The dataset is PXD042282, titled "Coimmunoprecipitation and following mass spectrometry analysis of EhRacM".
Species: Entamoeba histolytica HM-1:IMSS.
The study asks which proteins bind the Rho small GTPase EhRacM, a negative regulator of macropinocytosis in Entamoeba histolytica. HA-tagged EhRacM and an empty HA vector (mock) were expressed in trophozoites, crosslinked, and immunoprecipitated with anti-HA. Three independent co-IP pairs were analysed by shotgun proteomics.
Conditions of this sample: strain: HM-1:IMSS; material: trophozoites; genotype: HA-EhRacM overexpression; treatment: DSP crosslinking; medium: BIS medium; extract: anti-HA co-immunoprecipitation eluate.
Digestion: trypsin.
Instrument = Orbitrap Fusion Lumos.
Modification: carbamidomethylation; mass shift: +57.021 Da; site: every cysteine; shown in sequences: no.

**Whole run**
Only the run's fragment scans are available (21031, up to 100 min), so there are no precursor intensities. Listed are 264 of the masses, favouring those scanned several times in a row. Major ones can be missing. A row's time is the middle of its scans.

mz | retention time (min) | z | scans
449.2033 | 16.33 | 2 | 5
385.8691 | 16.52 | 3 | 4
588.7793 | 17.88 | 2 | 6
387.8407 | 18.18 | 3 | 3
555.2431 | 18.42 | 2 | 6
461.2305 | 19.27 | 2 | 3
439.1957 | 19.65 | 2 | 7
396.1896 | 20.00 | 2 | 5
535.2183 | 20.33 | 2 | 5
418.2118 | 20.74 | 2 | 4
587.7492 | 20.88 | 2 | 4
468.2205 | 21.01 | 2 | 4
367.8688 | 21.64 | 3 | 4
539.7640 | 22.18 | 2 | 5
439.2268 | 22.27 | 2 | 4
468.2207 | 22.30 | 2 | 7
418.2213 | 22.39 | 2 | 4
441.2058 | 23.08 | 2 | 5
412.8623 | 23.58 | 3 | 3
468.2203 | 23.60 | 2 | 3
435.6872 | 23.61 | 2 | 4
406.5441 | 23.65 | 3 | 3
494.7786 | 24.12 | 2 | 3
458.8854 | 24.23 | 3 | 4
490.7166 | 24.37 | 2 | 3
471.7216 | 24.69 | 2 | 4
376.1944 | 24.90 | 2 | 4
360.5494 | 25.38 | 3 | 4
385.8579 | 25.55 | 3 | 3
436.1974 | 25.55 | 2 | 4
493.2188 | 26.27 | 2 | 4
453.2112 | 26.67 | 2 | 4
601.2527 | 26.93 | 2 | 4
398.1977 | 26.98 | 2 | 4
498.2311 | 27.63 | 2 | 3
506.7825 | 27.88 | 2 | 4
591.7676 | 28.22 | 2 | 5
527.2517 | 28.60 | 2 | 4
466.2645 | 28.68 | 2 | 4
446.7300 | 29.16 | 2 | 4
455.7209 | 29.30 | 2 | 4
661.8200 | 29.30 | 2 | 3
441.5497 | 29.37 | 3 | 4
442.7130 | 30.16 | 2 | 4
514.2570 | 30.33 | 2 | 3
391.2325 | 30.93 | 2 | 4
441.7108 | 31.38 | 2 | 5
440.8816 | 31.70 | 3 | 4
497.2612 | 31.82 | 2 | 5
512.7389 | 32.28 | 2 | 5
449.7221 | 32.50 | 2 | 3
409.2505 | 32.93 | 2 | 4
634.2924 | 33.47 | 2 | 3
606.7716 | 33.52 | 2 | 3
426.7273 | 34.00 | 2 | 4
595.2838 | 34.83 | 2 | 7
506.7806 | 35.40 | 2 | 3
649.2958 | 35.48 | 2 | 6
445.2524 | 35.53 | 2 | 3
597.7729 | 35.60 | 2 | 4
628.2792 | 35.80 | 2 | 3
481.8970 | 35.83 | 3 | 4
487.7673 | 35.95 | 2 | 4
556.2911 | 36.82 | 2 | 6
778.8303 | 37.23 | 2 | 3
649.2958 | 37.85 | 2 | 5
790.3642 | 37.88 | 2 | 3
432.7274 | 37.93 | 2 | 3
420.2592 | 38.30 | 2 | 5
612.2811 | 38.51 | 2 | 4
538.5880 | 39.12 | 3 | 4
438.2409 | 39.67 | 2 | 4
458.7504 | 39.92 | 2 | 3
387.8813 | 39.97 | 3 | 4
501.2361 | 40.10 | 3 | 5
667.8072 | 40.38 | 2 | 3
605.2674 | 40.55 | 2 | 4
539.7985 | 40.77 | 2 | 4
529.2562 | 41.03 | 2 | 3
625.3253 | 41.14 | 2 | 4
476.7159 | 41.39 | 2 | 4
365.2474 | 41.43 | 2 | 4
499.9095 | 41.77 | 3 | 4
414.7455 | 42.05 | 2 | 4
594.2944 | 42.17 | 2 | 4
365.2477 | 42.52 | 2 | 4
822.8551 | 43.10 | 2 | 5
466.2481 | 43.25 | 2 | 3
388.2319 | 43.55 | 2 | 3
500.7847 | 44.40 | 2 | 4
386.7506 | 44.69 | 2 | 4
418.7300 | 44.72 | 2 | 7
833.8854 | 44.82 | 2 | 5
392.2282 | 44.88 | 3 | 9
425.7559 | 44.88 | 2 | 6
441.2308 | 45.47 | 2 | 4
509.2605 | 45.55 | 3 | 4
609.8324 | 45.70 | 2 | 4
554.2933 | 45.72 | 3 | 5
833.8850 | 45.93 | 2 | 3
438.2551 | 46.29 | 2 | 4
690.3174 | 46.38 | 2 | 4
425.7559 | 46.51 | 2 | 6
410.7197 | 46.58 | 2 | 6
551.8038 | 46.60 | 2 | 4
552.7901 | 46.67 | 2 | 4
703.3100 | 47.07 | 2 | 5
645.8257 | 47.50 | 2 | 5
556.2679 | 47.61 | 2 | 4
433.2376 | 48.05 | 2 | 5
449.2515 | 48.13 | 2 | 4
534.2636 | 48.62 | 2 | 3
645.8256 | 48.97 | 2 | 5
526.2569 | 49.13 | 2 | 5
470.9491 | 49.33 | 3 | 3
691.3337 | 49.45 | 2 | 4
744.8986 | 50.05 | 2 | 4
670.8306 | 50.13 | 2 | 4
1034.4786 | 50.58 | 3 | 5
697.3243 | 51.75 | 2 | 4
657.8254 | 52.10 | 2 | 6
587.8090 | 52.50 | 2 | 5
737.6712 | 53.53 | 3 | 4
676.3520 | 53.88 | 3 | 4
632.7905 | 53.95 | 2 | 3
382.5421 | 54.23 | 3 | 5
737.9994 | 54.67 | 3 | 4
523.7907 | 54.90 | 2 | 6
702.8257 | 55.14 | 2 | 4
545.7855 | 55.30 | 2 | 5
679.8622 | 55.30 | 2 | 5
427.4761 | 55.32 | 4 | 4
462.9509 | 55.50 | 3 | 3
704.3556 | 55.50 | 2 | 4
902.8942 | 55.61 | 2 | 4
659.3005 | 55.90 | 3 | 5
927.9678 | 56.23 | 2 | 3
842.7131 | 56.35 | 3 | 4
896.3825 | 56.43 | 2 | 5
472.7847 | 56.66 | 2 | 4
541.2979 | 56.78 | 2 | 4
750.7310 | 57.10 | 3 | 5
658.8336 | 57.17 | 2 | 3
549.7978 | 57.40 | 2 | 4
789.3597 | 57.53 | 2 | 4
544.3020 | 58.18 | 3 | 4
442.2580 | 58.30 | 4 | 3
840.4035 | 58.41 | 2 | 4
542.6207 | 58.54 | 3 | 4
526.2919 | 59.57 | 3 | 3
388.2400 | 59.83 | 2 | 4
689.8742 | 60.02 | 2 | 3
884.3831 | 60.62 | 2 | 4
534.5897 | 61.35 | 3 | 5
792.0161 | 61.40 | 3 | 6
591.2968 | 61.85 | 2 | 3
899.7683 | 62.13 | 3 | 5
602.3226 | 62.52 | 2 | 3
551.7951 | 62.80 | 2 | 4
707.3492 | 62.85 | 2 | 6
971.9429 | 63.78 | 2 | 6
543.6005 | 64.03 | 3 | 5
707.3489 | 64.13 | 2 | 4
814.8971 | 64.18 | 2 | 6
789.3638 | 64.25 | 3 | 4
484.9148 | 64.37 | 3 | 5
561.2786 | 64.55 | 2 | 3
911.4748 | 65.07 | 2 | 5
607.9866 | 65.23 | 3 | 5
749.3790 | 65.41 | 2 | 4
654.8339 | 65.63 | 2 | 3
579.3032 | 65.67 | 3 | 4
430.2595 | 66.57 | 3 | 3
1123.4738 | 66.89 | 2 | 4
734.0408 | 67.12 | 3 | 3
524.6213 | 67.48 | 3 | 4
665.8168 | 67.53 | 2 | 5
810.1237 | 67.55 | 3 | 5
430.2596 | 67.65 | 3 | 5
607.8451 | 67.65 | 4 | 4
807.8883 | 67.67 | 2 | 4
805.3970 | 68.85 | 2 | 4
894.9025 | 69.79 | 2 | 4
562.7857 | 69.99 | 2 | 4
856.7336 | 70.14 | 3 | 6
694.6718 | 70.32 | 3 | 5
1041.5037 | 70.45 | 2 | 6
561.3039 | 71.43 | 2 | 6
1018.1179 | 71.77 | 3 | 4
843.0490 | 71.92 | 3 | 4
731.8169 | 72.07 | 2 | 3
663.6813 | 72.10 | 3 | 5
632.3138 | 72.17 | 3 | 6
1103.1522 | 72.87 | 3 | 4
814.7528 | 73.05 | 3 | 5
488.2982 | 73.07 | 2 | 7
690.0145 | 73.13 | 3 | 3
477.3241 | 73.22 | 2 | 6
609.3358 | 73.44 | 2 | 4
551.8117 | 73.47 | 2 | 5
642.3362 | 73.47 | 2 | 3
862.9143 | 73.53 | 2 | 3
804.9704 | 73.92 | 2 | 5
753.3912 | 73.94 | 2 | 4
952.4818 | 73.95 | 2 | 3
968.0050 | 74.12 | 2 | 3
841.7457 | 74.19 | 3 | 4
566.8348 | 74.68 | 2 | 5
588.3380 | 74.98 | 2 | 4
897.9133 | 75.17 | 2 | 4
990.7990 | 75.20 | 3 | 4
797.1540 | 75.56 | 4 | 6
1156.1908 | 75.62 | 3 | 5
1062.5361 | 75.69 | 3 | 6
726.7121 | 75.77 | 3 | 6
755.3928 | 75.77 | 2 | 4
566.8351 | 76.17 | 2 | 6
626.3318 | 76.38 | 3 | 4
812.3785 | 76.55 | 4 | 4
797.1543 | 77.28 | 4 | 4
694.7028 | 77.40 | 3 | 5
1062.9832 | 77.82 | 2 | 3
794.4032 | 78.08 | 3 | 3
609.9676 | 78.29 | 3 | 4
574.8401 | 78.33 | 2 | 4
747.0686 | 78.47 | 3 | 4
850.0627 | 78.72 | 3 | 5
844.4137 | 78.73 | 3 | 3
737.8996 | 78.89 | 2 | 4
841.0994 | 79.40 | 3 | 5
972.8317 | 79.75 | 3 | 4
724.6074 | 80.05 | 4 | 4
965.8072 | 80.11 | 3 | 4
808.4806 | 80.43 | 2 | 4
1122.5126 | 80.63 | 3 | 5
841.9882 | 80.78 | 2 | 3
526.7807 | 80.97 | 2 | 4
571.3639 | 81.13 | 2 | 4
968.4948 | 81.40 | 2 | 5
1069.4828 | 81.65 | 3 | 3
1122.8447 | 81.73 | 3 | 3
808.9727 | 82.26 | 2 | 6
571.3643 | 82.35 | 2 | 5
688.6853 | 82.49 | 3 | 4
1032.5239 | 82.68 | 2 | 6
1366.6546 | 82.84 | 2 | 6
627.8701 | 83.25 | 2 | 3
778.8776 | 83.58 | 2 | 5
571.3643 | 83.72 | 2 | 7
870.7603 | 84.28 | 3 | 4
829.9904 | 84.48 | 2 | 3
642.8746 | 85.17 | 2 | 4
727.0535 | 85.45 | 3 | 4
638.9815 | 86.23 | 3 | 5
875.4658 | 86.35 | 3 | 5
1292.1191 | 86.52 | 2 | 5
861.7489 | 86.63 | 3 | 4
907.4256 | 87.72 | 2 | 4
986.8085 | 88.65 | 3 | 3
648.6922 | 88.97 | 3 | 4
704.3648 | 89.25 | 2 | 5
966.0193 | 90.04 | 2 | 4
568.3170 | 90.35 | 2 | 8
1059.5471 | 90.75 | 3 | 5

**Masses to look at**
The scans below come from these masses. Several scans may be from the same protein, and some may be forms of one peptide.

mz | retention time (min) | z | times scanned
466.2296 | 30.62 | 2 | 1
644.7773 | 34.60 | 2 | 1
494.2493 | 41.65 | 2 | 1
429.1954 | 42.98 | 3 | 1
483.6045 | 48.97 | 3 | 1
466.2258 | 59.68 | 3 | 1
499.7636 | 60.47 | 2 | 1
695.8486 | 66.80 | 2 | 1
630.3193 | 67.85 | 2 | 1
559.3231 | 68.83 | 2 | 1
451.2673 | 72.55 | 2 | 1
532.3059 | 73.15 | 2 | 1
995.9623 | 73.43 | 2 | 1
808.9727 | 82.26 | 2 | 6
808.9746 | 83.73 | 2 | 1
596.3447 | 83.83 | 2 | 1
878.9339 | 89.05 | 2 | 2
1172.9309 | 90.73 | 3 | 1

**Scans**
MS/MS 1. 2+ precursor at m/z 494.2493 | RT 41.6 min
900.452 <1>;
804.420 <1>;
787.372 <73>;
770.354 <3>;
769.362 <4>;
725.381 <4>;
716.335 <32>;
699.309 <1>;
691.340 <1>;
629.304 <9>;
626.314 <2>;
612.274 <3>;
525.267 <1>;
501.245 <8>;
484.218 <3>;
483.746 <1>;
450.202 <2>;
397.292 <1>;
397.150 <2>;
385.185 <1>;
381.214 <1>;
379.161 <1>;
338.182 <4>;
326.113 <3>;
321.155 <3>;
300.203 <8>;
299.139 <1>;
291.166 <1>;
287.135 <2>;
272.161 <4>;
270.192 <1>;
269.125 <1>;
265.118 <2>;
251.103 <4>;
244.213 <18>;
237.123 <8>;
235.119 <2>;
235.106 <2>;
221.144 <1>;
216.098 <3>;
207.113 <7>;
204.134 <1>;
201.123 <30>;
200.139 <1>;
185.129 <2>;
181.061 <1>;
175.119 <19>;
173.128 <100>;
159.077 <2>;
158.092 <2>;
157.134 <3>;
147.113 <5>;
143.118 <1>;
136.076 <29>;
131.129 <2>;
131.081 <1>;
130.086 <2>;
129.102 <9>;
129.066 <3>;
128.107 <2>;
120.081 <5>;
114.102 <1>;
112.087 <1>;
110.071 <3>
Interpreted peaks:
175.119,y1 +R
338.182,y2 +Y
501.245,y3 +Y
629.304,y4 +Q
716.335,y5 +S
787.372,y6 +A
900.452,y7 +L
201.123,b2 +SL
272.161,b3 +A
158.092,y1-NH3
321.155,y2-NH3
484.218,y3-NH3
612.274,y4-NH3
699.309,y5-NH3
769.362,y6-H2O
385.185,y6-H2O++
173.128,a2
131.081,int. AS-CO
157.134,int. LA-CO
159.077,int. AS
185.129,int. LA
216.098,int. SQ
269.125,int. ASQ-H2O
287.135,int. ASQ
379.161,int. SQY
112.087,imm(R-NH3)
136.076,imm(Y)
Candidate: SLASQYYR
Confidence in the match: confident, 99%
Also possible: n/a

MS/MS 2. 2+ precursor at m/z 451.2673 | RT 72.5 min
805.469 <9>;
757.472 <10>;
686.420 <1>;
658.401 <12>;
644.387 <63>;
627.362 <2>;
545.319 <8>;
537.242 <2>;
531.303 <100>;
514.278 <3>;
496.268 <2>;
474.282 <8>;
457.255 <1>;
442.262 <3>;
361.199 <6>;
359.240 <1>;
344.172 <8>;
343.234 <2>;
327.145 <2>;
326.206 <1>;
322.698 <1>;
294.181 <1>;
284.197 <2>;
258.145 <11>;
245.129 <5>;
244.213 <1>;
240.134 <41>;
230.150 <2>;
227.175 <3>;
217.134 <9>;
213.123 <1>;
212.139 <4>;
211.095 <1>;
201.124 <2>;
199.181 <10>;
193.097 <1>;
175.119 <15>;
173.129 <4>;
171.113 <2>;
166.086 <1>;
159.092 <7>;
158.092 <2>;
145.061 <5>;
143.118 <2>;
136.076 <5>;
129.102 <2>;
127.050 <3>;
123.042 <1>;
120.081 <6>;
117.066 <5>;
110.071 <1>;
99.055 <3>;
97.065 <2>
Interpreted peaks:
175.119,y1 +R
361.199,y2 +W
474.282,y3 +L
531.303,y4 +G
644.387,y5 +L
322.698,y5++
757.472,y6 +L
145.061,b2 +GS
258.145,b3 +L
158.092,y1-NH3
344.172,y2-NH3
457.255,y3-NH3
514.278,y4-NH3
627.362,y5-NH3
127.050,b2-H2O
240.134,b3-H2O
117.066,a2
230.150,a3
442.262,p-H2O++
143.118,int. LG-CO
171.113,int. LG
173.129,int. SL-CO
199.181,int. LL-CO
201.124,int. SL
227.175,int. LL
284.197,int. LLG
159.092,imm(W)
Candidate: GSLLGLWR
Confidence in the match: confident, 99%
Also possible: n/a

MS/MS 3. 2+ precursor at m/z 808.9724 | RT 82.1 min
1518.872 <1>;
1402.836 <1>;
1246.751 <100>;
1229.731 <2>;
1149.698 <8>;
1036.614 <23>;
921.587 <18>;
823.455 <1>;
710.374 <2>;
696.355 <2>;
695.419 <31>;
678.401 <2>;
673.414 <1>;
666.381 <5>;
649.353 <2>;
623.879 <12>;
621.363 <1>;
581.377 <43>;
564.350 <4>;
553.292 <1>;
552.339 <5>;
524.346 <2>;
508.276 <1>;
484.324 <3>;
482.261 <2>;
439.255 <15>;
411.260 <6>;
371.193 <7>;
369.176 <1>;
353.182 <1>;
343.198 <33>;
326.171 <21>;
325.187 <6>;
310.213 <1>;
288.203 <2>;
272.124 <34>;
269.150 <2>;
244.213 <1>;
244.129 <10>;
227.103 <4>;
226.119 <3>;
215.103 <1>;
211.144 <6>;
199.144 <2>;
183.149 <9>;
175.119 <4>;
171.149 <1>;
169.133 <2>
Interpreted peaks: no ion series assigned
Candidate: no peptide assigned

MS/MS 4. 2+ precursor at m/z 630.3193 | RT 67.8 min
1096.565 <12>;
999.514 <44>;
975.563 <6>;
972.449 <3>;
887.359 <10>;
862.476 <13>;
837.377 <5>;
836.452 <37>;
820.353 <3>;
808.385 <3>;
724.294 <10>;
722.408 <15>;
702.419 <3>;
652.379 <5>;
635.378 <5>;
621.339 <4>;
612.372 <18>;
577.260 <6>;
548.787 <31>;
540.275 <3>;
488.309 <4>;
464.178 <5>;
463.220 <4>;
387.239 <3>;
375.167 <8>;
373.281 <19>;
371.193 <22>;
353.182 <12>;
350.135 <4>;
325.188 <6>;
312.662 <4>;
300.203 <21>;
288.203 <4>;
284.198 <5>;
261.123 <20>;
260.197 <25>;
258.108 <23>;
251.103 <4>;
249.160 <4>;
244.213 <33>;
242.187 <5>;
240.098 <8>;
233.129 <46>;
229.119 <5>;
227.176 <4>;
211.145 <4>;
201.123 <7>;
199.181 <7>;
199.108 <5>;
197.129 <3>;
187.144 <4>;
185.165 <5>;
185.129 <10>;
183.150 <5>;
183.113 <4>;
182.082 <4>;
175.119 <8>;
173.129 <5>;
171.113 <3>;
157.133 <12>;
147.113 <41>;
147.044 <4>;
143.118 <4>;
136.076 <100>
Interpreted peaks:
147.113,y1 +K
260.197,y2 +I
373.281,y3 +L
488.309,y4 +D
635.378,y5 +F
722.408,y6 +S
836.452,y7 +N
999.514,y8 +Y
1096.565,y9 +P
548.787,y9++
261.123,b2 +YP
887.359,b7
242.187,y2-H2O
540.275,y9-NH3++
233.129,a2
199.181,int. LI-CO
201.123,int. DL-CO
227.176,int. LI
229.119,int. DL
350.135,int. SFD
375.167,int. PYN
463.220,int. SFDL
464.178,int. NSFD
724.294,int. PYNSFD
136.076,imm(Y)
Candidate: YPYNSFDLIK
Confidence in the match: confident, 99%
Also possible: n/a

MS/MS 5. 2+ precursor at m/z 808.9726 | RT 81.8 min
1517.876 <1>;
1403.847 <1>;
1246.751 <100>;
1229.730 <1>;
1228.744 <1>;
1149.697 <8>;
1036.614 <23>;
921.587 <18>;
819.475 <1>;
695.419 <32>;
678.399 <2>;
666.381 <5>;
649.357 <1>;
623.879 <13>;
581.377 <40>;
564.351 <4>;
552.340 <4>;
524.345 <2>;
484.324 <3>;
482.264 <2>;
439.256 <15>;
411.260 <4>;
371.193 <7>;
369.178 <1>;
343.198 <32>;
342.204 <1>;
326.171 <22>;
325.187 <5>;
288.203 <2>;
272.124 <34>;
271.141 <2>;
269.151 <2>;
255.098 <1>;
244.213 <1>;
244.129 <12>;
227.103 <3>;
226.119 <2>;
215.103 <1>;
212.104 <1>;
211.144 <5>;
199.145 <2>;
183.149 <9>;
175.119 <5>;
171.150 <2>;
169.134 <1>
Interpreted peaks: no ion series assigned
Candidate: no peptide assigned

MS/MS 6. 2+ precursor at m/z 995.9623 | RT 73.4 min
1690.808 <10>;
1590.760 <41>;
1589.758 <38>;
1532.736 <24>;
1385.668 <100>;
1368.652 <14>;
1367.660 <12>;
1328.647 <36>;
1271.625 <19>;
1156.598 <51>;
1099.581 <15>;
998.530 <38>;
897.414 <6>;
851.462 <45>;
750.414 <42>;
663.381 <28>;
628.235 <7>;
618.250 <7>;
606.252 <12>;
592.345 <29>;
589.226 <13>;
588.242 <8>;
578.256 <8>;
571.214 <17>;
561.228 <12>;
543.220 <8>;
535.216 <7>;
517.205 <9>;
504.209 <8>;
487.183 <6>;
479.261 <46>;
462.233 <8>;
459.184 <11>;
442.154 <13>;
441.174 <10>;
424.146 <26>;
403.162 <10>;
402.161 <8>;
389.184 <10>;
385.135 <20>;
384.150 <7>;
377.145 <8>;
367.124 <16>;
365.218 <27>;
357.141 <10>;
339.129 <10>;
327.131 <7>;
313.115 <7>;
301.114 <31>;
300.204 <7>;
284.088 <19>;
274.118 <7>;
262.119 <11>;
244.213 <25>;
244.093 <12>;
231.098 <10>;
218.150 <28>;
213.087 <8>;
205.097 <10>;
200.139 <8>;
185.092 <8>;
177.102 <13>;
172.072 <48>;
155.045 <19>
Interpreted peaks:
218.150,y2 +AK
365.218,y3 +F
479.261,y4 +N
592.345,y5 +L
663.381,y6 +A
750.414,y7 +S
851.462,y8 +T
998.530,y9 +F
1099.581,y10 +T
1156.598,y11 +G
1271.625,y12 +D
1328.647,y13 +G
1385.668,y14 +G
1532.736,y15 +F
1589.758,y16 +G
1690.808,y17 +T
172.072,b2 +GN
301.114,b3 +E
402.161,b4 +T
459.184,b5 +G
606.252,b6 +F
200.139,y2-H2O
462.233,y4-NH3
1367.660,y14-H2O
1368.652,y14-NH3
155.045,b2-NH3
284.088,b3-NH3
384.150,b4-H2O
385.135,b4-NH3
441.174,b5-H2O
442.154,b5-NH3
588.242,b6-H2O
589.226,b6-NH3
578.256,a6
177.102,int. GF-CO
205.097,int. GF
213.087,int. ET-H2O
231.098,int. ET
244.093,int. NE
262.119,int. NF
377.145,int. FGGD
1590.760,y16 iso1
Candidate: GNETGFGGDGTFTSALNFAK
Confidence in the match: confident, 99%
Also possible: n/a

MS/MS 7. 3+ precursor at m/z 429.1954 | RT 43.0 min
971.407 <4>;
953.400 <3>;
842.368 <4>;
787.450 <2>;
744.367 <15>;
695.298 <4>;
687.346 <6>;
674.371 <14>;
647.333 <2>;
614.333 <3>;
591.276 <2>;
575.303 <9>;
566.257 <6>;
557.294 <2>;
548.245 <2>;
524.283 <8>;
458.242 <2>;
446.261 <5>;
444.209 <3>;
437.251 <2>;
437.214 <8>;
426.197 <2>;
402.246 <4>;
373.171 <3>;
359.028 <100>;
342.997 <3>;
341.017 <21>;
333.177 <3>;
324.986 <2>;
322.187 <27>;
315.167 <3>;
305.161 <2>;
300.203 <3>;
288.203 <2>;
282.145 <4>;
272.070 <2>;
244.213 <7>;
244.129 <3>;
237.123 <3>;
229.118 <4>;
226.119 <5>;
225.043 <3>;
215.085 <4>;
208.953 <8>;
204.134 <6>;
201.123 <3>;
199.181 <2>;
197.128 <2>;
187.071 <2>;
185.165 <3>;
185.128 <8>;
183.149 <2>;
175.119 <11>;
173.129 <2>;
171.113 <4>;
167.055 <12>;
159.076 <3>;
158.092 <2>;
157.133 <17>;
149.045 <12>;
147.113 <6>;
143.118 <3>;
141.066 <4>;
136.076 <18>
Interpreted peaks:
175.119,y1 +R
322.187,y2 +F
437.214,y3 +D
566.257,y4 +E
695.298,y5 +E
842.368,y6 +F
971.407,y7 +E
187.071,b2 +AD
315.167,b3 +K
444.209,b4 +E
591.276,b5 +F
158.092,y1-NH3
305.161,y2-NH3
548.245,y4-H2O
953.400,y7-H2O
426.197,b4-H2O
159.076,a2
373.171,int. DKE
Candidate: ADKEFEEDFR
Confidence in the match: confident, 99%
Also possible: n/a

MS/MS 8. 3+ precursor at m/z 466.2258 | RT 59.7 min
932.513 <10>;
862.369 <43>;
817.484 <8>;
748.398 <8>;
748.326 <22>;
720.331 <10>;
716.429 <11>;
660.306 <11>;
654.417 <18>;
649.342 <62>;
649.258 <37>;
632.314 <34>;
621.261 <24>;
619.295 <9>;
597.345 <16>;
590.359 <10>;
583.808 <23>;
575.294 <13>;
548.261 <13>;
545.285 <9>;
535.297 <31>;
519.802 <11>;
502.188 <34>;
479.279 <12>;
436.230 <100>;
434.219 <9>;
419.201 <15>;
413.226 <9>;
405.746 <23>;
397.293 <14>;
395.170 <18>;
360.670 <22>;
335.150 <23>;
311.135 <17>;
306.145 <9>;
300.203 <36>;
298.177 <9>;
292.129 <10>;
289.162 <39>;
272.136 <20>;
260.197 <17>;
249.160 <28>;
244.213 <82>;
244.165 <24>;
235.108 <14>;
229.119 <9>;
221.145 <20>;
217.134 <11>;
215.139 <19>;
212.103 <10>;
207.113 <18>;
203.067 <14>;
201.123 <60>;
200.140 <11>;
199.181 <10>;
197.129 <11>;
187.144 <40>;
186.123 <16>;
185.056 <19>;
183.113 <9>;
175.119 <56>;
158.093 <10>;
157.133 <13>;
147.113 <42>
Interpreted peaks:
175.119,y1 +R
289.162,y2 +N
436.230,y3 +F
535.297,y4 +V
649.342,y5 +N
583.808,y9++
502.188,b4
649.258,b5 +F
748.326,b6 +V
862.369,b7 +N
158.093,y1-NH3
272.136,y2-NH3
419.201,y3-NH3
632.314,y5-NH3
575.294,y9-NH3++
203.067,a2
621.261,a5
720.331,a6
Candidate: DDDRFVNVFNR
Confidence in the match: confident, 99%
Also possible: n/a

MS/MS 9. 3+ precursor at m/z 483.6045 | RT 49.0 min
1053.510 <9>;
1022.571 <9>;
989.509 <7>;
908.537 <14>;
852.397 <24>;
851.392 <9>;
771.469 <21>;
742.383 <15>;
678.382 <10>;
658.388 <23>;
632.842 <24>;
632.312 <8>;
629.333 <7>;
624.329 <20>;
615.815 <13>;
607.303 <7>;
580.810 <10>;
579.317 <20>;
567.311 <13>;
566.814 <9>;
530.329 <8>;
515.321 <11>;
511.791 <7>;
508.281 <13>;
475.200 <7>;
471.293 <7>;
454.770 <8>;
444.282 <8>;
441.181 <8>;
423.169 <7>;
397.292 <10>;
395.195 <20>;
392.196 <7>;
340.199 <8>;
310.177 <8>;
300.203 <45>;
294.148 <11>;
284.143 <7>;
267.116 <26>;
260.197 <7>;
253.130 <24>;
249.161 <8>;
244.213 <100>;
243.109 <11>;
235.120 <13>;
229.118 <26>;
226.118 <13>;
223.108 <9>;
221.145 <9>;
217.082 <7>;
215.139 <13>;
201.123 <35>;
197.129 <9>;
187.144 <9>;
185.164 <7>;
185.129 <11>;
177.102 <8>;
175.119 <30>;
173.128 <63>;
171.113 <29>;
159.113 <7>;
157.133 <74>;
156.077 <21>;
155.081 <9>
Interpreted peaks:
175.119,y1 +R
530.329,y4 +LLE
658.388,y5 +Q
771.469,y6 +I
908.537,y7 +H
454.770,y7++
1022.571,y8 +N
511.791,y8++
632.842,y10++ +NQ
185.129,b2 +AL
566.814,y9-H2O++
567.311,y9-NH3++
624.329,y10-NH3++
629.333,b11-NH3++
157.133,a2
Candidate: ALNQNHIQLLER
Confidence in the match: confident, 99%
Also possible: n/a

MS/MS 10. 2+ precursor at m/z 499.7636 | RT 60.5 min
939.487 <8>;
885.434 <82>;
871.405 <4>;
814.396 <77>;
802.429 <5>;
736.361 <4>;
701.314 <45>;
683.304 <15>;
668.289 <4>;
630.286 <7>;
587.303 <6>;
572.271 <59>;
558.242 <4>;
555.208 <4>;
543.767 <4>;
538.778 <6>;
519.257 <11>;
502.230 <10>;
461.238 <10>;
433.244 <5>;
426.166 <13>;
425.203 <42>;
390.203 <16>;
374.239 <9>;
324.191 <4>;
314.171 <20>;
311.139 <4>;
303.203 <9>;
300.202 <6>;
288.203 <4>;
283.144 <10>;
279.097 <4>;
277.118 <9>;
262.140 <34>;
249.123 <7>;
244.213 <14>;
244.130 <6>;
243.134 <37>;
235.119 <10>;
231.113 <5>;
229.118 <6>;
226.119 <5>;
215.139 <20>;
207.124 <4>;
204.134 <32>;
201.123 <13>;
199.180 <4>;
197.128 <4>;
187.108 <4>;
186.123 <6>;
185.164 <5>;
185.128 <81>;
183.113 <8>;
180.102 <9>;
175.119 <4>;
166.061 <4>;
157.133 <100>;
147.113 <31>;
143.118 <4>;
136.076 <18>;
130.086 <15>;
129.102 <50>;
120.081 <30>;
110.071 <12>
Interpreted peaks:
147.113,y1 +K
262.140,y2 +D
425.203,y3 +Y
572.271,y4 +F
701.314,y5 +E
814.396,y6 +L
885.434,y7 +A
185.128,b2 +IA
129.102,y1-H2O
130.086,y1-NH3
244.130,y2-H2O
683.304,y5-H2O
157.133,a2
215.139,int. LE-CO
243.134,int. LE
279.097,int. YD
283.144,int. FY-CO
311.139,int. FY
314.171,int. ALE
390.203,int. LEF
426.166,int. FYD
461.238,int. ALEF
555.208,int. EFYD
120.081,imm(F)
136.076,imm(Y)
Candidate: IALEFYDK
Confidence in the match: confident, 99%
Also possible: n/a
Probable co-eluting peptide: EFKDQALEVLM(+15.99)PHHGELEAVGK (5+), giving y2 204.134, b2 277.118, y3 303.203, y4 374.239, y8 802.429, y9 939.487

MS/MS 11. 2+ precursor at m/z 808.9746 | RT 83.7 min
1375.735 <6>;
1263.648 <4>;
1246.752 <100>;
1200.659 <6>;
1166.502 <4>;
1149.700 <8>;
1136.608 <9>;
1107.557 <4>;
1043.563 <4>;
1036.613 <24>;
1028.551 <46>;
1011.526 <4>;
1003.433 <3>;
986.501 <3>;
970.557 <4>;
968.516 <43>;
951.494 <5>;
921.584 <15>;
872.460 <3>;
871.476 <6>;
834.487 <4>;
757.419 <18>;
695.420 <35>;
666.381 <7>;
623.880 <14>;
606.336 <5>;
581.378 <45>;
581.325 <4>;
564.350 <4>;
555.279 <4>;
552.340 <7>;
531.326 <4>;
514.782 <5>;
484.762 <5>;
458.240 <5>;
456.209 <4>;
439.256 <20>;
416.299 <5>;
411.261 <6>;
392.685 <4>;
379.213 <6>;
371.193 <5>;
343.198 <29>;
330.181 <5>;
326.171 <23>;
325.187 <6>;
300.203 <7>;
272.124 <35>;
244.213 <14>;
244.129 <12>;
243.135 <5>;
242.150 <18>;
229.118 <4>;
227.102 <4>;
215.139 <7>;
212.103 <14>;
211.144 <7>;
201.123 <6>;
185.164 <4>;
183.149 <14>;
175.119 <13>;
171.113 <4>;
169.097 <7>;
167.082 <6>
Interpreted peaks:
175.119,y1 +R
581.378,y5
695.420,y6 +N
921.584,y8 +LI
1036.613,y9 +D
1149.700,y10 +L
1246.752,y11 +P
623.880,y11++
564.350,y5-NH3
325.187,int. INP
326.171,int. PLD
439.256,int. PLDL
552.340,int. PLDLI
666.381,int. PLDLIN
Candidate: VNGVPLDLINPPVLR with an M+1 precursor
Confidence in the match: fairly confident, 85%
Also possible: n/a

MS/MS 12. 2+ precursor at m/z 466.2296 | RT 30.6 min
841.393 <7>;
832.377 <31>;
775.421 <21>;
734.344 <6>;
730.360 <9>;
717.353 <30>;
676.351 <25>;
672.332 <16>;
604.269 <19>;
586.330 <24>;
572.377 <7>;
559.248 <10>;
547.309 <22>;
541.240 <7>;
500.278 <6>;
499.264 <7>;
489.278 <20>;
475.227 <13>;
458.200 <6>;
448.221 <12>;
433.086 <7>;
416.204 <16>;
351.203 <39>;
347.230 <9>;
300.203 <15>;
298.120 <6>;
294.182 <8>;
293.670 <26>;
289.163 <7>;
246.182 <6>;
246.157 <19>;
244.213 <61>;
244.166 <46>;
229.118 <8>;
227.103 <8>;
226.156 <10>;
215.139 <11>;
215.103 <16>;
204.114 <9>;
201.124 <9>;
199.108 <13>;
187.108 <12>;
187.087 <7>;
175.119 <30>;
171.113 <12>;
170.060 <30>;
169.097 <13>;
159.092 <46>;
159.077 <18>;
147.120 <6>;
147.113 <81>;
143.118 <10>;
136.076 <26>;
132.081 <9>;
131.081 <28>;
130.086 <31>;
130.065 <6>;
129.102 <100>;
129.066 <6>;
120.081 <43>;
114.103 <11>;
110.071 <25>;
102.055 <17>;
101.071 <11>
Interpreted peaks:
175.119,y1 +R
246.157,y2 +A
475.227,y4 +ND
604.269,y5 +E
717.353,y6 +L
832.377,y7 +D
215.103,b2 +VD
458.200,y4-NH3
187.108,a2
102.055,imm(E)
Candidate: VDLENDAR
Confidence in the match: fairly confident, 90%
Also possible: n/a

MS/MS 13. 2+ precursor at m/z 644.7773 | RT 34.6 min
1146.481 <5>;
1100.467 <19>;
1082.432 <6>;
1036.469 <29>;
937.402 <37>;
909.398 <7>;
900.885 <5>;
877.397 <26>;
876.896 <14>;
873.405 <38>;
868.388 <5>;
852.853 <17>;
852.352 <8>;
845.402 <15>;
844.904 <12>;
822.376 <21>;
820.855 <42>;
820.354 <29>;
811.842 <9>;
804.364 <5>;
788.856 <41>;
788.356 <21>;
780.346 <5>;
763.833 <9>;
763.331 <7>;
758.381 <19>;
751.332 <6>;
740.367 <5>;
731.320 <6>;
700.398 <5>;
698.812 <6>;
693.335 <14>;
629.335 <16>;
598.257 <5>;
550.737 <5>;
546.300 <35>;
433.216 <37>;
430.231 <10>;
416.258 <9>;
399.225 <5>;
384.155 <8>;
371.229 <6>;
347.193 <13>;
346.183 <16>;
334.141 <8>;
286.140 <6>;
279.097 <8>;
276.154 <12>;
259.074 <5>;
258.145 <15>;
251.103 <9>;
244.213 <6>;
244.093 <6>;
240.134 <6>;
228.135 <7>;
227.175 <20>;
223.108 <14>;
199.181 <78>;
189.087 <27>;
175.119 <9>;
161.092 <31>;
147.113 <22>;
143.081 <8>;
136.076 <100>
Interpreted peaks:
175.119,y1 +R
346.183,y3 +GN
433.216,y4 +S
546.300,y5 +L
693.335,y6 +M(+15.99)
822.376,y7 +E
937.402,y8 +D
1100.467,y9 +Y
550.737,y9++
189.087,b2 +TS
629.335,y6-CH4SO
758.381,y7-CH4SO
804.364,y7-H2O
873.405,y8-CH4SO
1036.469,y9-CH4SO
334.141,b3-H2O
161.092,a2
240.134,int. LSG-H2O
258.145,int. LSG
136.076,imm(Y)
Candidate: TSYDEM(+15.99)LSGNR
Confidence in the match: confident, 99%
Also possible: n/a

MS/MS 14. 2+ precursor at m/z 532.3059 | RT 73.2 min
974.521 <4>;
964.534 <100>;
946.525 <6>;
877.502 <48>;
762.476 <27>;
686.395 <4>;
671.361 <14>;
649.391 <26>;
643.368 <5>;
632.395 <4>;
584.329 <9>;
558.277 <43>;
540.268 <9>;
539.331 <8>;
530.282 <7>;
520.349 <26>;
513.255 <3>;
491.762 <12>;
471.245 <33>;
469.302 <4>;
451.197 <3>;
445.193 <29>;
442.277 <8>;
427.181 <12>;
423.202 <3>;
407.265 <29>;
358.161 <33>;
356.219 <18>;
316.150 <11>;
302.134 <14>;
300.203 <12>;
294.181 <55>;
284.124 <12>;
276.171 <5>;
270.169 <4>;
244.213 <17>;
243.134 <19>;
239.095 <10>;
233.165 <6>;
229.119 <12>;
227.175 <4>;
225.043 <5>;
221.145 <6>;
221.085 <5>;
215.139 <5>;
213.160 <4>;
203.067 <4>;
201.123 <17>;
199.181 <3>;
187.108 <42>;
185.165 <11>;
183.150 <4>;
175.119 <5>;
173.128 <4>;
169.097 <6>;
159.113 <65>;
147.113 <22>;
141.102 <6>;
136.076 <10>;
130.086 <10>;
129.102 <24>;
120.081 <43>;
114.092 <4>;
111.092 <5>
Interpreted peaks:
147.113,y1 +K
294.181,y2 +F
407.265,y3 +I
520.349,y4 +L
649.391,y5 +E
762.476,y6 +L
877.502,y7 +D
964.534,y8 +S
187.108,b2 +VS
302.134,b3 +D
129.102,y1-H2O
130.086,y1-NH3
276.171,y2-H2O
946.525,y8-H2O
169.097,b2-H2O
284.124,b3-H2O
159.113,a2
199.181,int. LI-CO
201.123,int. DL-CO
203.067,int. SD
215.139,int. LE-CO
227.175,int. LI
229.119,int. DL
243.134,int. LE
316.150,int. SDL
356.219,int. LEL
358.161,int. DLE
445.193,int. SDLE
469.302,int. LELI
471.245,int. DLEL
120.081,imm(F)
Candidate: VSDLELIFK
Confidence in the match: confident, 99%
Also possible: n/a

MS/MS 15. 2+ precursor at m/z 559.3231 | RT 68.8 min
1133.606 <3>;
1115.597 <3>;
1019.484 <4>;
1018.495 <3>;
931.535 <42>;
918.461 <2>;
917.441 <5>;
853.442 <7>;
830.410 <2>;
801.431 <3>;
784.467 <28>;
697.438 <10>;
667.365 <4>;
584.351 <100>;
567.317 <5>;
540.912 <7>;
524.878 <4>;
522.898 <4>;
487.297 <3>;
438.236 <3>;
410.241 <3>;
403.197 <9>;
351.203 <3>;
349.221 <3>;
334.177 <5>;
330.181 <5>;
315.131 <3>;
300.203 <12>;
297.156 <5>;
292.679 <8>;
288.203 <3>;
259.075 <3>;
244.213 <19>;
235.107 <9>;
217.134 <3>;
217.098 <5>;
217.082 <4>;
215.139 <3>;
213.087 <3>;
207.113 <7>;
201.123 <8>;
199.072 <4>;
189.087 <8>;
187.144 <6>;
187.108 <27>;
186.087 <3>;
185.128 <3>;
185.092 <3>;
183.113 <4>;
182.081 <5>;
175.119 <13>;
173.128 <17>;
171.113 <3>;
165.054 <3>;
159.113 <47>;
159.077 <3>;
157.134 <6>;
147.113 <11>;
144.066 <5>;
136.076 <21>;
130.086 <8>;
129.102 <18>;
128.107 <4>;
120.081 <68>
Interpreted peaks:
175.119,y1 +R
288.203,y2 +L
487.297,y4 +AQ
584.351,y5 +P
292.679,y5++
697.438,y6 +L
349.221,y6++
784.467,y7 +S
931.535,y8 +F
187.108,b2 +SV
334.177,b3 +F
403.197,b4-H2O
159.113,a2
173.128,int. SL-CO
183.113,int. SL-H2O
201.123,int. SL
207.113,int. FS-CO
217.098,int. FS-H2O
235.107,int. FS
297.156,int. PAQ
410.241,int. LPAQ
120.081,imm(F)
Candidate: SVFSLPAQLR
Confidence in the match: confident, 99%
Also possible: n/a

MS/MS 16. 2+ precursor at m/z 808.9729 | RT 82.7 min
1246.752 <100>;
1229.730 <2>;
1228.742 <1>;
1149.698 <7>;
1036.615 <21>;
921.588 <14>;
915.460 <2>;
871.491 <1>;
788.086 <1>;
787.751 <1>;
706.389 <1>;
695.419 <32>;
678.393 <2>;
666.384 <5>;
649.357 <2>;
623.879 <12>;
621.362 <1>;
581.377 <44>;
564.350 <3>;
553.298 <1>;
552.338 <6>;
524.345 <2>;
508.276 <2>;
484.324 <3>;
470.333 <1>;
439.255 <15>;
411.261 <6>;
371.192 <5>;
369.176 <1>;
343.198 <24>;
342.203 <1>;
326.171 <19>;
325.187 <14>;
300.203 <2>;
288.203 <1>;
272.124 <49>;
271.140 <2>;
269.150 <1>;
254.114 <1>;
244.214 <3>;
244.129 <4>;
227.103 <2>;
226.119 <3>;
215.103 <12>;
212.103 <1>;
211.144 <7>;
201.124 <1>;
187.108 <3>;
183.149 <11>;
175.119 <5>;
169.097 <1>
Interpreted peaks: no ion series assigned
Candidate: unassigned

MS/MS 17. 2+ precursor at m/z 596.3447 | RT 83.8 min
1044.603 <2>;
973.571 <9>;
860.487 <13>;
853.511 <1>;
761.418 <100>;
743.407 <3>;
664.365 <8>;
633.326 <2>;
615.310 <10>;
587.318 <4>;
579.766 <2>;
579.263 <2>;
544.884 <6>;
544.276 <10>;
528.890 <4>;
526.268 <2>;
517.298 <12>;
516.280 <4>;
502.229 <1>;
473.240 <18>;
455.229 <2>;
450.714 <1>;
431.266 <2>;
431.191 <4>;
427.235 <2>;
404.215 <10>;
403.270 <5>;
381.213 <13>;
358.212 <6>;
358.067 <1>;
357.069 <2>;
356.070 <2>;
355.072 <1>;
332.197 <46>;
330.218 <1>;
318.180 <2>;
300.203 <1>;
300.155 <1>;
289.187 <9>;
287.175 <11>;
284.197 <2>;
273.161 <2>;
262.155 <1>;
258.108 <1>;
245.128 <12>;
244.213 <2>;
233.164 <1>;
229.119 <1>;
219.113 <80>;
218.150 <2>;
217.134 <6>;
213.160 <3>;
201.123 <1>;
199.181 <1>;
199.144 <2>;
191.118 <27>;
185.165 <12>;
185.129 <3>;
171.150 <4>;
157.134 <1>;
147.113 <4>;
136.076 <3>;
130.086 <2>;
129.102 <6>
Interpreted peaks:
147.113,y1 +K
218.150,y2 +A
289.187,y3 +A
404.215,y4 +D
517.298,y5 +L
664.365,y6 +F
761.418,y7 +P
381.213,y7++
860.487,y8 +V
973.571,y9 +L
1044.603,y10 +A
219.113,b2 +FA
332.197,b3 +L
431.266,b4 +V
129.102,y1-H2O
130.086,y1-NH3
201.123,y2-NH3
743.407,y7-H2O
191.118,a2
403.270,a4
157.134,int. AL-CO
185.129,int. AL
185.165,int. LV-CO
213.160,int. LV
217.134,int. PF-CO
229.119,int. LD
245.128,int. PF
258.108,int. DAA
284.197,int. ALV
300.155,int. LDA
358.212,int. PFL
473.240,int. PFLD
544.276,int. PFLDA
615.310,int. PFLDAA
Candidate: FALVPFLDAAK
Confidence in the match: confident, 99%
Also possible: n/a

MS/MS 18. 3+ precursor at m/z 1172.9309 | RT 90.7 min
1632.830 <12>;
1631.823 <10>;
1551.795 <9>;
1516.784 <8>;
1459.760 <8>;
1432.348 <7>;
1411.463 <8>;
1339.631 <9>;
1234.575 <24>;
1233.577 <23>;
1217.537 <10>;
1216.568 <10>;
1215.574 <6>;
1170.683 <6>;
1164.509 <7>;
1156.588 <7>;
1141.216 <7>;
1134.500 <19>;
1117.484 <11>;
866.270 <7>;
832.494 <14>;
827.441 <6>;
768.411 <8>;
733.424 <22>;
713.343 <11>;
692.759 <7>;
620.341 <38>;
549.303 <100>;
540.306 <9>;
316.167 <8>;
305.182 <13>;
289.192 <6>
Interpreted peaks:
305.182,y3 +ASK
549.303,y5 +PF
620.341,y6 +A
733.424,y7 +L
832.494,y8 +V
1631.823,y16
1134.500,b11
1233.577,b12 +V
1117.484,b11-NH3
1215.574,b12-H2O
316.167,int. APF
540.306,int. PIITD
1234.575,b12 iso1
1632.830,y16 iso1
Candidate: YSGNPTSELNAVPIITDIDGDGINDIVLAPFASK
Confidence in the match: fairly confident, 90%
Also possible: n/a

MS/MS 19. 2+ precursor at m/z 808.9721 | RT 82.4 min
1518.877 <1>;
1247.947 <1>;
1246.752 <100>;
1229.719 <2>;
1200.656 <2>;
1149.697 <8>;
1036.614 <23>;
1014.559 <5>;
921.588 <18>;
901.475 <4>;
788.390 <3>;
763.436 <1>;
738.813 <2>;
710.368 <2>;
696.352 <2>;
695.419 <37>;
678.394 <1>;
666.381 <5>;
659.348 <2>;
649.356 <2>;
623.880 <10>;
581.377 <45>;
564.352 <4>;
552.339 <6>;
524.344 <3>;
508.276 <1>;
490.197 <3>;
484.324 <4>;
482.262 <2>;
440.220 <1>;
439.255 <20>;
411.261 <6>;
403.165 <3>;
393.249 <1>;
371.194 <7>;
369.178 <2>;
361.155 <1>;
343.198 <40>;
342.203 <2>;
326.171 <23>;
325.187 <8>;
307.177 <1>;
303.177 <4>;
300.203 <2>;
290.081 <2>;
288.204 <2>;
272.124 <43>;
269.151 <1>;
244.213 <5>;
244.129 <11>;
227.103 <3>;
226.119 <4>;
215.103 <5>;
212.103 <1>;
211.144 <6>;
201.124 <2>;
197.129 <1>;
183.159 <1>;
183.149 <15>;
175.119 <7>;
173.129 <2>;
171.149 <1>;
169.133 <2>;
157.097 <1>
Interpreted peaks: no ion series assigned
Candidate: no reliable match

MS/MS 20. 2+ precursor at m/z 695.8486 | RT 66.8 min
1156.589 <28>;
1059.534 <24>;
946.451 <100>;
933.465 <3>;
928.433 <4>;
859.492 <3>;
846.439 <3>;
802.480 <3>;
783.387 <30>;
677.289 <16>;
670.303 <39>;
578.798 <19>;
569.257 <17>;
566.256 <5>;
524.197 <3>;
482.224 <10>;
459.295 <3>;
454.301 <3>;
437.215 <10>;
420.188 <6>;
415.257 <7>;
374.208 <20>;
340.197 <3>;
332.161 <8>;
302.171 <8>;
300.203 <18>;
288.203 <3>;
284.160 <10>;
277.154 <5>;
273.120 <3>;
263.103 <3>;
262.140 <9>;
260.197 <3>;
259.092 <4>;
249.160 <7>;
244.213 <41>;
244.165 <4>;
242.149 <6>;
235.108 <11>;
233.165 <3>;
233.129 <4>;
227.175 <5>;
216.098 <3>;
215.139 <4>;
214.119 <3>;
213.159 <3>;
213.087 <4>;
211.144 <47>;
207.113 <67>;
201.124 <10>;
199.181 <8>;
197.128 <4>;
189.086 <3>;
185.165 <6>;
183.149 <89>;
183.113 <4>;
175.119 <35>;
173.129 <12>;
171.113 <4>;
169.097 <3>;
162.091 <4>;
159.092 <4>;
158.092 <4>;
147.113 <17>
Interpreted peaks:
147.113,y1 +K
262.140,y2 +D
482.224,y4 +GY
569.257,y5 +S
670.303,y6 +T
783.387,y7 +I
946.451,y8 +Y
1059.534,y9 +I
1156.589,y10 +P
578.798,y10++
235.108,b2 +SF
332.161,b3 +P
928.433,y8-H2O
207.113,a2
183.149,int. PI-CO
189.086,int. TS
197.128,int. IT-H2O
211.144,int. PI
215.139,int. IT
249.160,int. IY-CO
277.154,int. IY
284.160,int. ITS-H2O
302.171,int. ITS
374.208,int. PIY
Candidate: SFPIYITSGYDK
Confidence in the match: confident, 99%
Also possible: n/a

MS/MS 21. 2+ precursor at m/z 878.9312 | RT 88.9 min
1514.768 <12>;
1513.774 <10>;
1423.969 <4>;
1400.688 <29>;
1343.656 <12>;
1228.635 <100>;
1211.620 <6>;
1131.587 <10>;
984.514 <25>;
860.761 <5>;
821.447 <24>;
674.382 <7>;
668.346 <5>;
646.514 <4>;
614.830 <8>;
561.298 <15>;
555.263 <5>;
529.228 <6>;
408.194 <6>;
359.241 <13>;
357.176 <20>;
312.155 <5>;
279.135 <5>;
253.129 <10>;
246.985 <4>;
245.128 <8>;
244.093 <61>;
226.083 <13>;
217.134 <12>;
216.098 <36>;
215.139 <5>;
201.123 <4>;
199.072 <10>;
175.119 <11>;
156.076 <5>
Interpreted peaks:
175.119,y1 +R
359.241,y3 +AL
561.298,y5 +SD
674.382,y6 +I
821.447,y7 +F
984.514,y8 +Y
1131.587,y9 +F
1228.635,y10 +P
1343.656,y11 +D
1400.688,y12 +G
1513.774,y13 +L
244.093,b2 +NE
357.176,b3 +L
529.228,b5 +GD
1211.620,y10-NH3
226.083,b2-H2O
216.098,a2
201.123,int. IS
217.134,int. PF-CO
245.128,int. PF
408.194,int. PFY
555.263,int. PFYF
668.346,int. PFYFI
1514.768,y13 iso1
Candidate: NELGDPFYFISDALR
Confidence in the match: confident, 99%
Also possible: n/a

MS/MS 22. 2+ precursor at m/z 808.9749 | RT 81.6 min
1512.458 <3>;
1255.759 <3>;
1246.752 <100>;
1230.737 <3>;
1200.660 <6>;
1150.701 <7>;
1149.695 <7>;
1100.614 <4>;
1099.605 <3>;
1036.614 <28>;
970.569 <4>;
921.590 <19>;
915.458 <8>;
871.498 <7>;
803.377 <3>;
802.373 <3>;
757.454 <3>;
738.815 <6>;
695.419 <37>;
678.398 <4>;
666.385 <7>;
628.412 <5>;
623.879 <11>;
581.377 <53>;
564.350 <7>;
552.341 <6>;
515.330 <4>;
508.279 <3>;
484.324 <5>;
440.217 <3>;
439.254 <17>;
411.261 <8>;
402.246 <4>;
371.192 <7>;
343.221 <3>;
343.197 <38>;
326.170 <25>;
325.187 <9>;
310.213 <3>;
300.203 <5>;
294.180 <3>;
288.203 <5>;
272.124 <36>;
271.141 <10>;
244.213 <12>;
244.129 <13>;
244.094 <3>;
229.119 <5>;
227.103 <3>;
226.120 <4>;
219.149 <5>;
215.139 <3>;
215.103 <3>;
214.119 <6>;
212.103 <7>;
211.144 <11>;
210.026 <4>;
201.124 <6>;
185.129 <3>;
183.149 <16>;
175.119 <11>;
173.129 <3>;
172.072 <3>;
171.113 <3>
Interpreted peaks:
175.119,y1 +R
288.203,y2 +L
484.324,y4 +PV
581.377,y5 +P
695.419,y6 +N
921.590,y8 +LI
1036.614,y9 +D
1149.695,y10 +L
1246.752,y11 +P
623.879,y11++
214.119,b2 +VN
271.141,b3 +G
564.350,y5-NH3
678.398,y6-NH3
172.072,int. NG
183.149,int. PL-CO
201.124,int. LD-CO
211.144,int. PL
212.103,int. NP
229.119,int. LD
294.180,int. PPV
310.213,int. VPL
325.187,int. INP
326.170,int. PLD
439.254,int. PLDL
552.341,int. PLDLI
666.385,int. PLDLIN
1150.701,y10 iso1
Candidate: VNGVPLDLINPPVLR with an M+1 precursor
Confidence in the match: fairly confident, 90%
Also possible: n/a

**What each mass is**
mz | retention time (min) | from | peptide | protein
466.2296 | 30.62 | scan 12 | VDLENDAR | Rab family GTPase (A0A8U0WPQ5)
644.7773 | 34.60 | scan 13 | TSYDEM(+15.99)LSGNR | FG-GAP repeat-containing protein (C4LYD4)
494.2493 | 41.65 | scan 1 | SLASQYYR | Rab family GTPase (A0A8U0WPQ5)
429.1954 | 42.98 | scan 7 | ADKEFEEDFR | FG-GAP repeat-containing protein (C4LYD4)
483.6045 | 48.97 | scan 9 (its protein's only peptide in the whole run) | ALNQNHIQLLER | Scavenger mRNA decapping enzyme, putative (C4M8V3) (rests on one peptide)
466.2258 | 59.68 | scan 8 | DDDRFVNVFNR | Exocyst complex component 2 (C4M2W7)
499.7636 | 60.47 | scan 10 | IALEFYDK | AP complex mu/sigma subunit domain-containing protein (C4M5L6)
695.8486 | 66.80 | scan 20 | SFPIYITSGYDK | FG-GAP repeat-containing protein (C4LYD4)
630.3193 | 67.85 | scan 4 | YPYNSFDLIK | FG-GAP repeat-containing protein (C4LYD4)
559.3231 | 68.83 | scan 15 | SVFSLPAQLR | Exocyst complex component 2 (C4M2W7)
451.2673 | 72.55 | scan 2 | GSLLGLWR | AP complex mu/sigma subunit domain-containing protein (C4M5L6)
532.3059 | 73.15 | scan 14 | VSDLELIFK | FG-GAP repeat-containing protein (C4LYD4)
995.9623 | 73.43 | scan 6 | GNETGFGGDGTFTSALNFAK | AP complex mu/sigma subunit domain-containing protein (C4M5L6)
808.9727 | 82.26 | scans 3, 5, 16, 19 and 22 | VNGVPLDLINPPVLR with an M+1 precursor | 40S ribosomal protein S16, putative (C4M2R7)
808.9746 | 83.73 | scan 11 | VNGVPLDLINPPVLR with an M+1 precursor | 40S ribosomal protein S16, putative (C4M2R7)
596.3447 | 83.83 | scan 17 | FALVPFLDAAK | Uncharacterized protein (C4M0L3)
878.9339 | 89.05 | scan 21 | NELGDPFYFISDALR | Uncharacterized protein (C4M0L3)
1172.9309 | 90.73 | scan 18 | YSGNPTSELNAVPIITDIDGDGINDIVLAPFASK | FG-GAP repeat-containing protein (C4LYD4)

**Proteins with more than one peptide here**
- Scans 1 and 12: 2 peptides of Rab family GTPase (EHI_068230, A0A8U0WPQ5). These scans cover residues 71-78 and 122-129 of its 204 residues.
- Scans 2, 6 and 10: 3 peptides of AP complex mu/sigma subunit domain-containing protein (EHI_122850, C4M5L6). These scans cover residues 116-123 and 156-183 of its 185 residues.
- Scans 4, 7, 13, 14, 18 and 20: 6 peptides of FG-GAP repeat-containing protein (EHI_007970, C4LYD4). These scans cover residues 25-33, 36-69, 93-104, 175-195 and 329-338 of its 623 residues.
- Scans 8 and 15: 2 peptides of Exocyst complex component 2 (EHI_048540, C4M2W7). These scans cover residues 198-207 and 214-224 of its 973 residues.
- Scans 17 and 21: 2 peptides of Uncharacterized protein (EHI_008370, C4M0L3). These scans cover residues 152-177 of its 385 residues.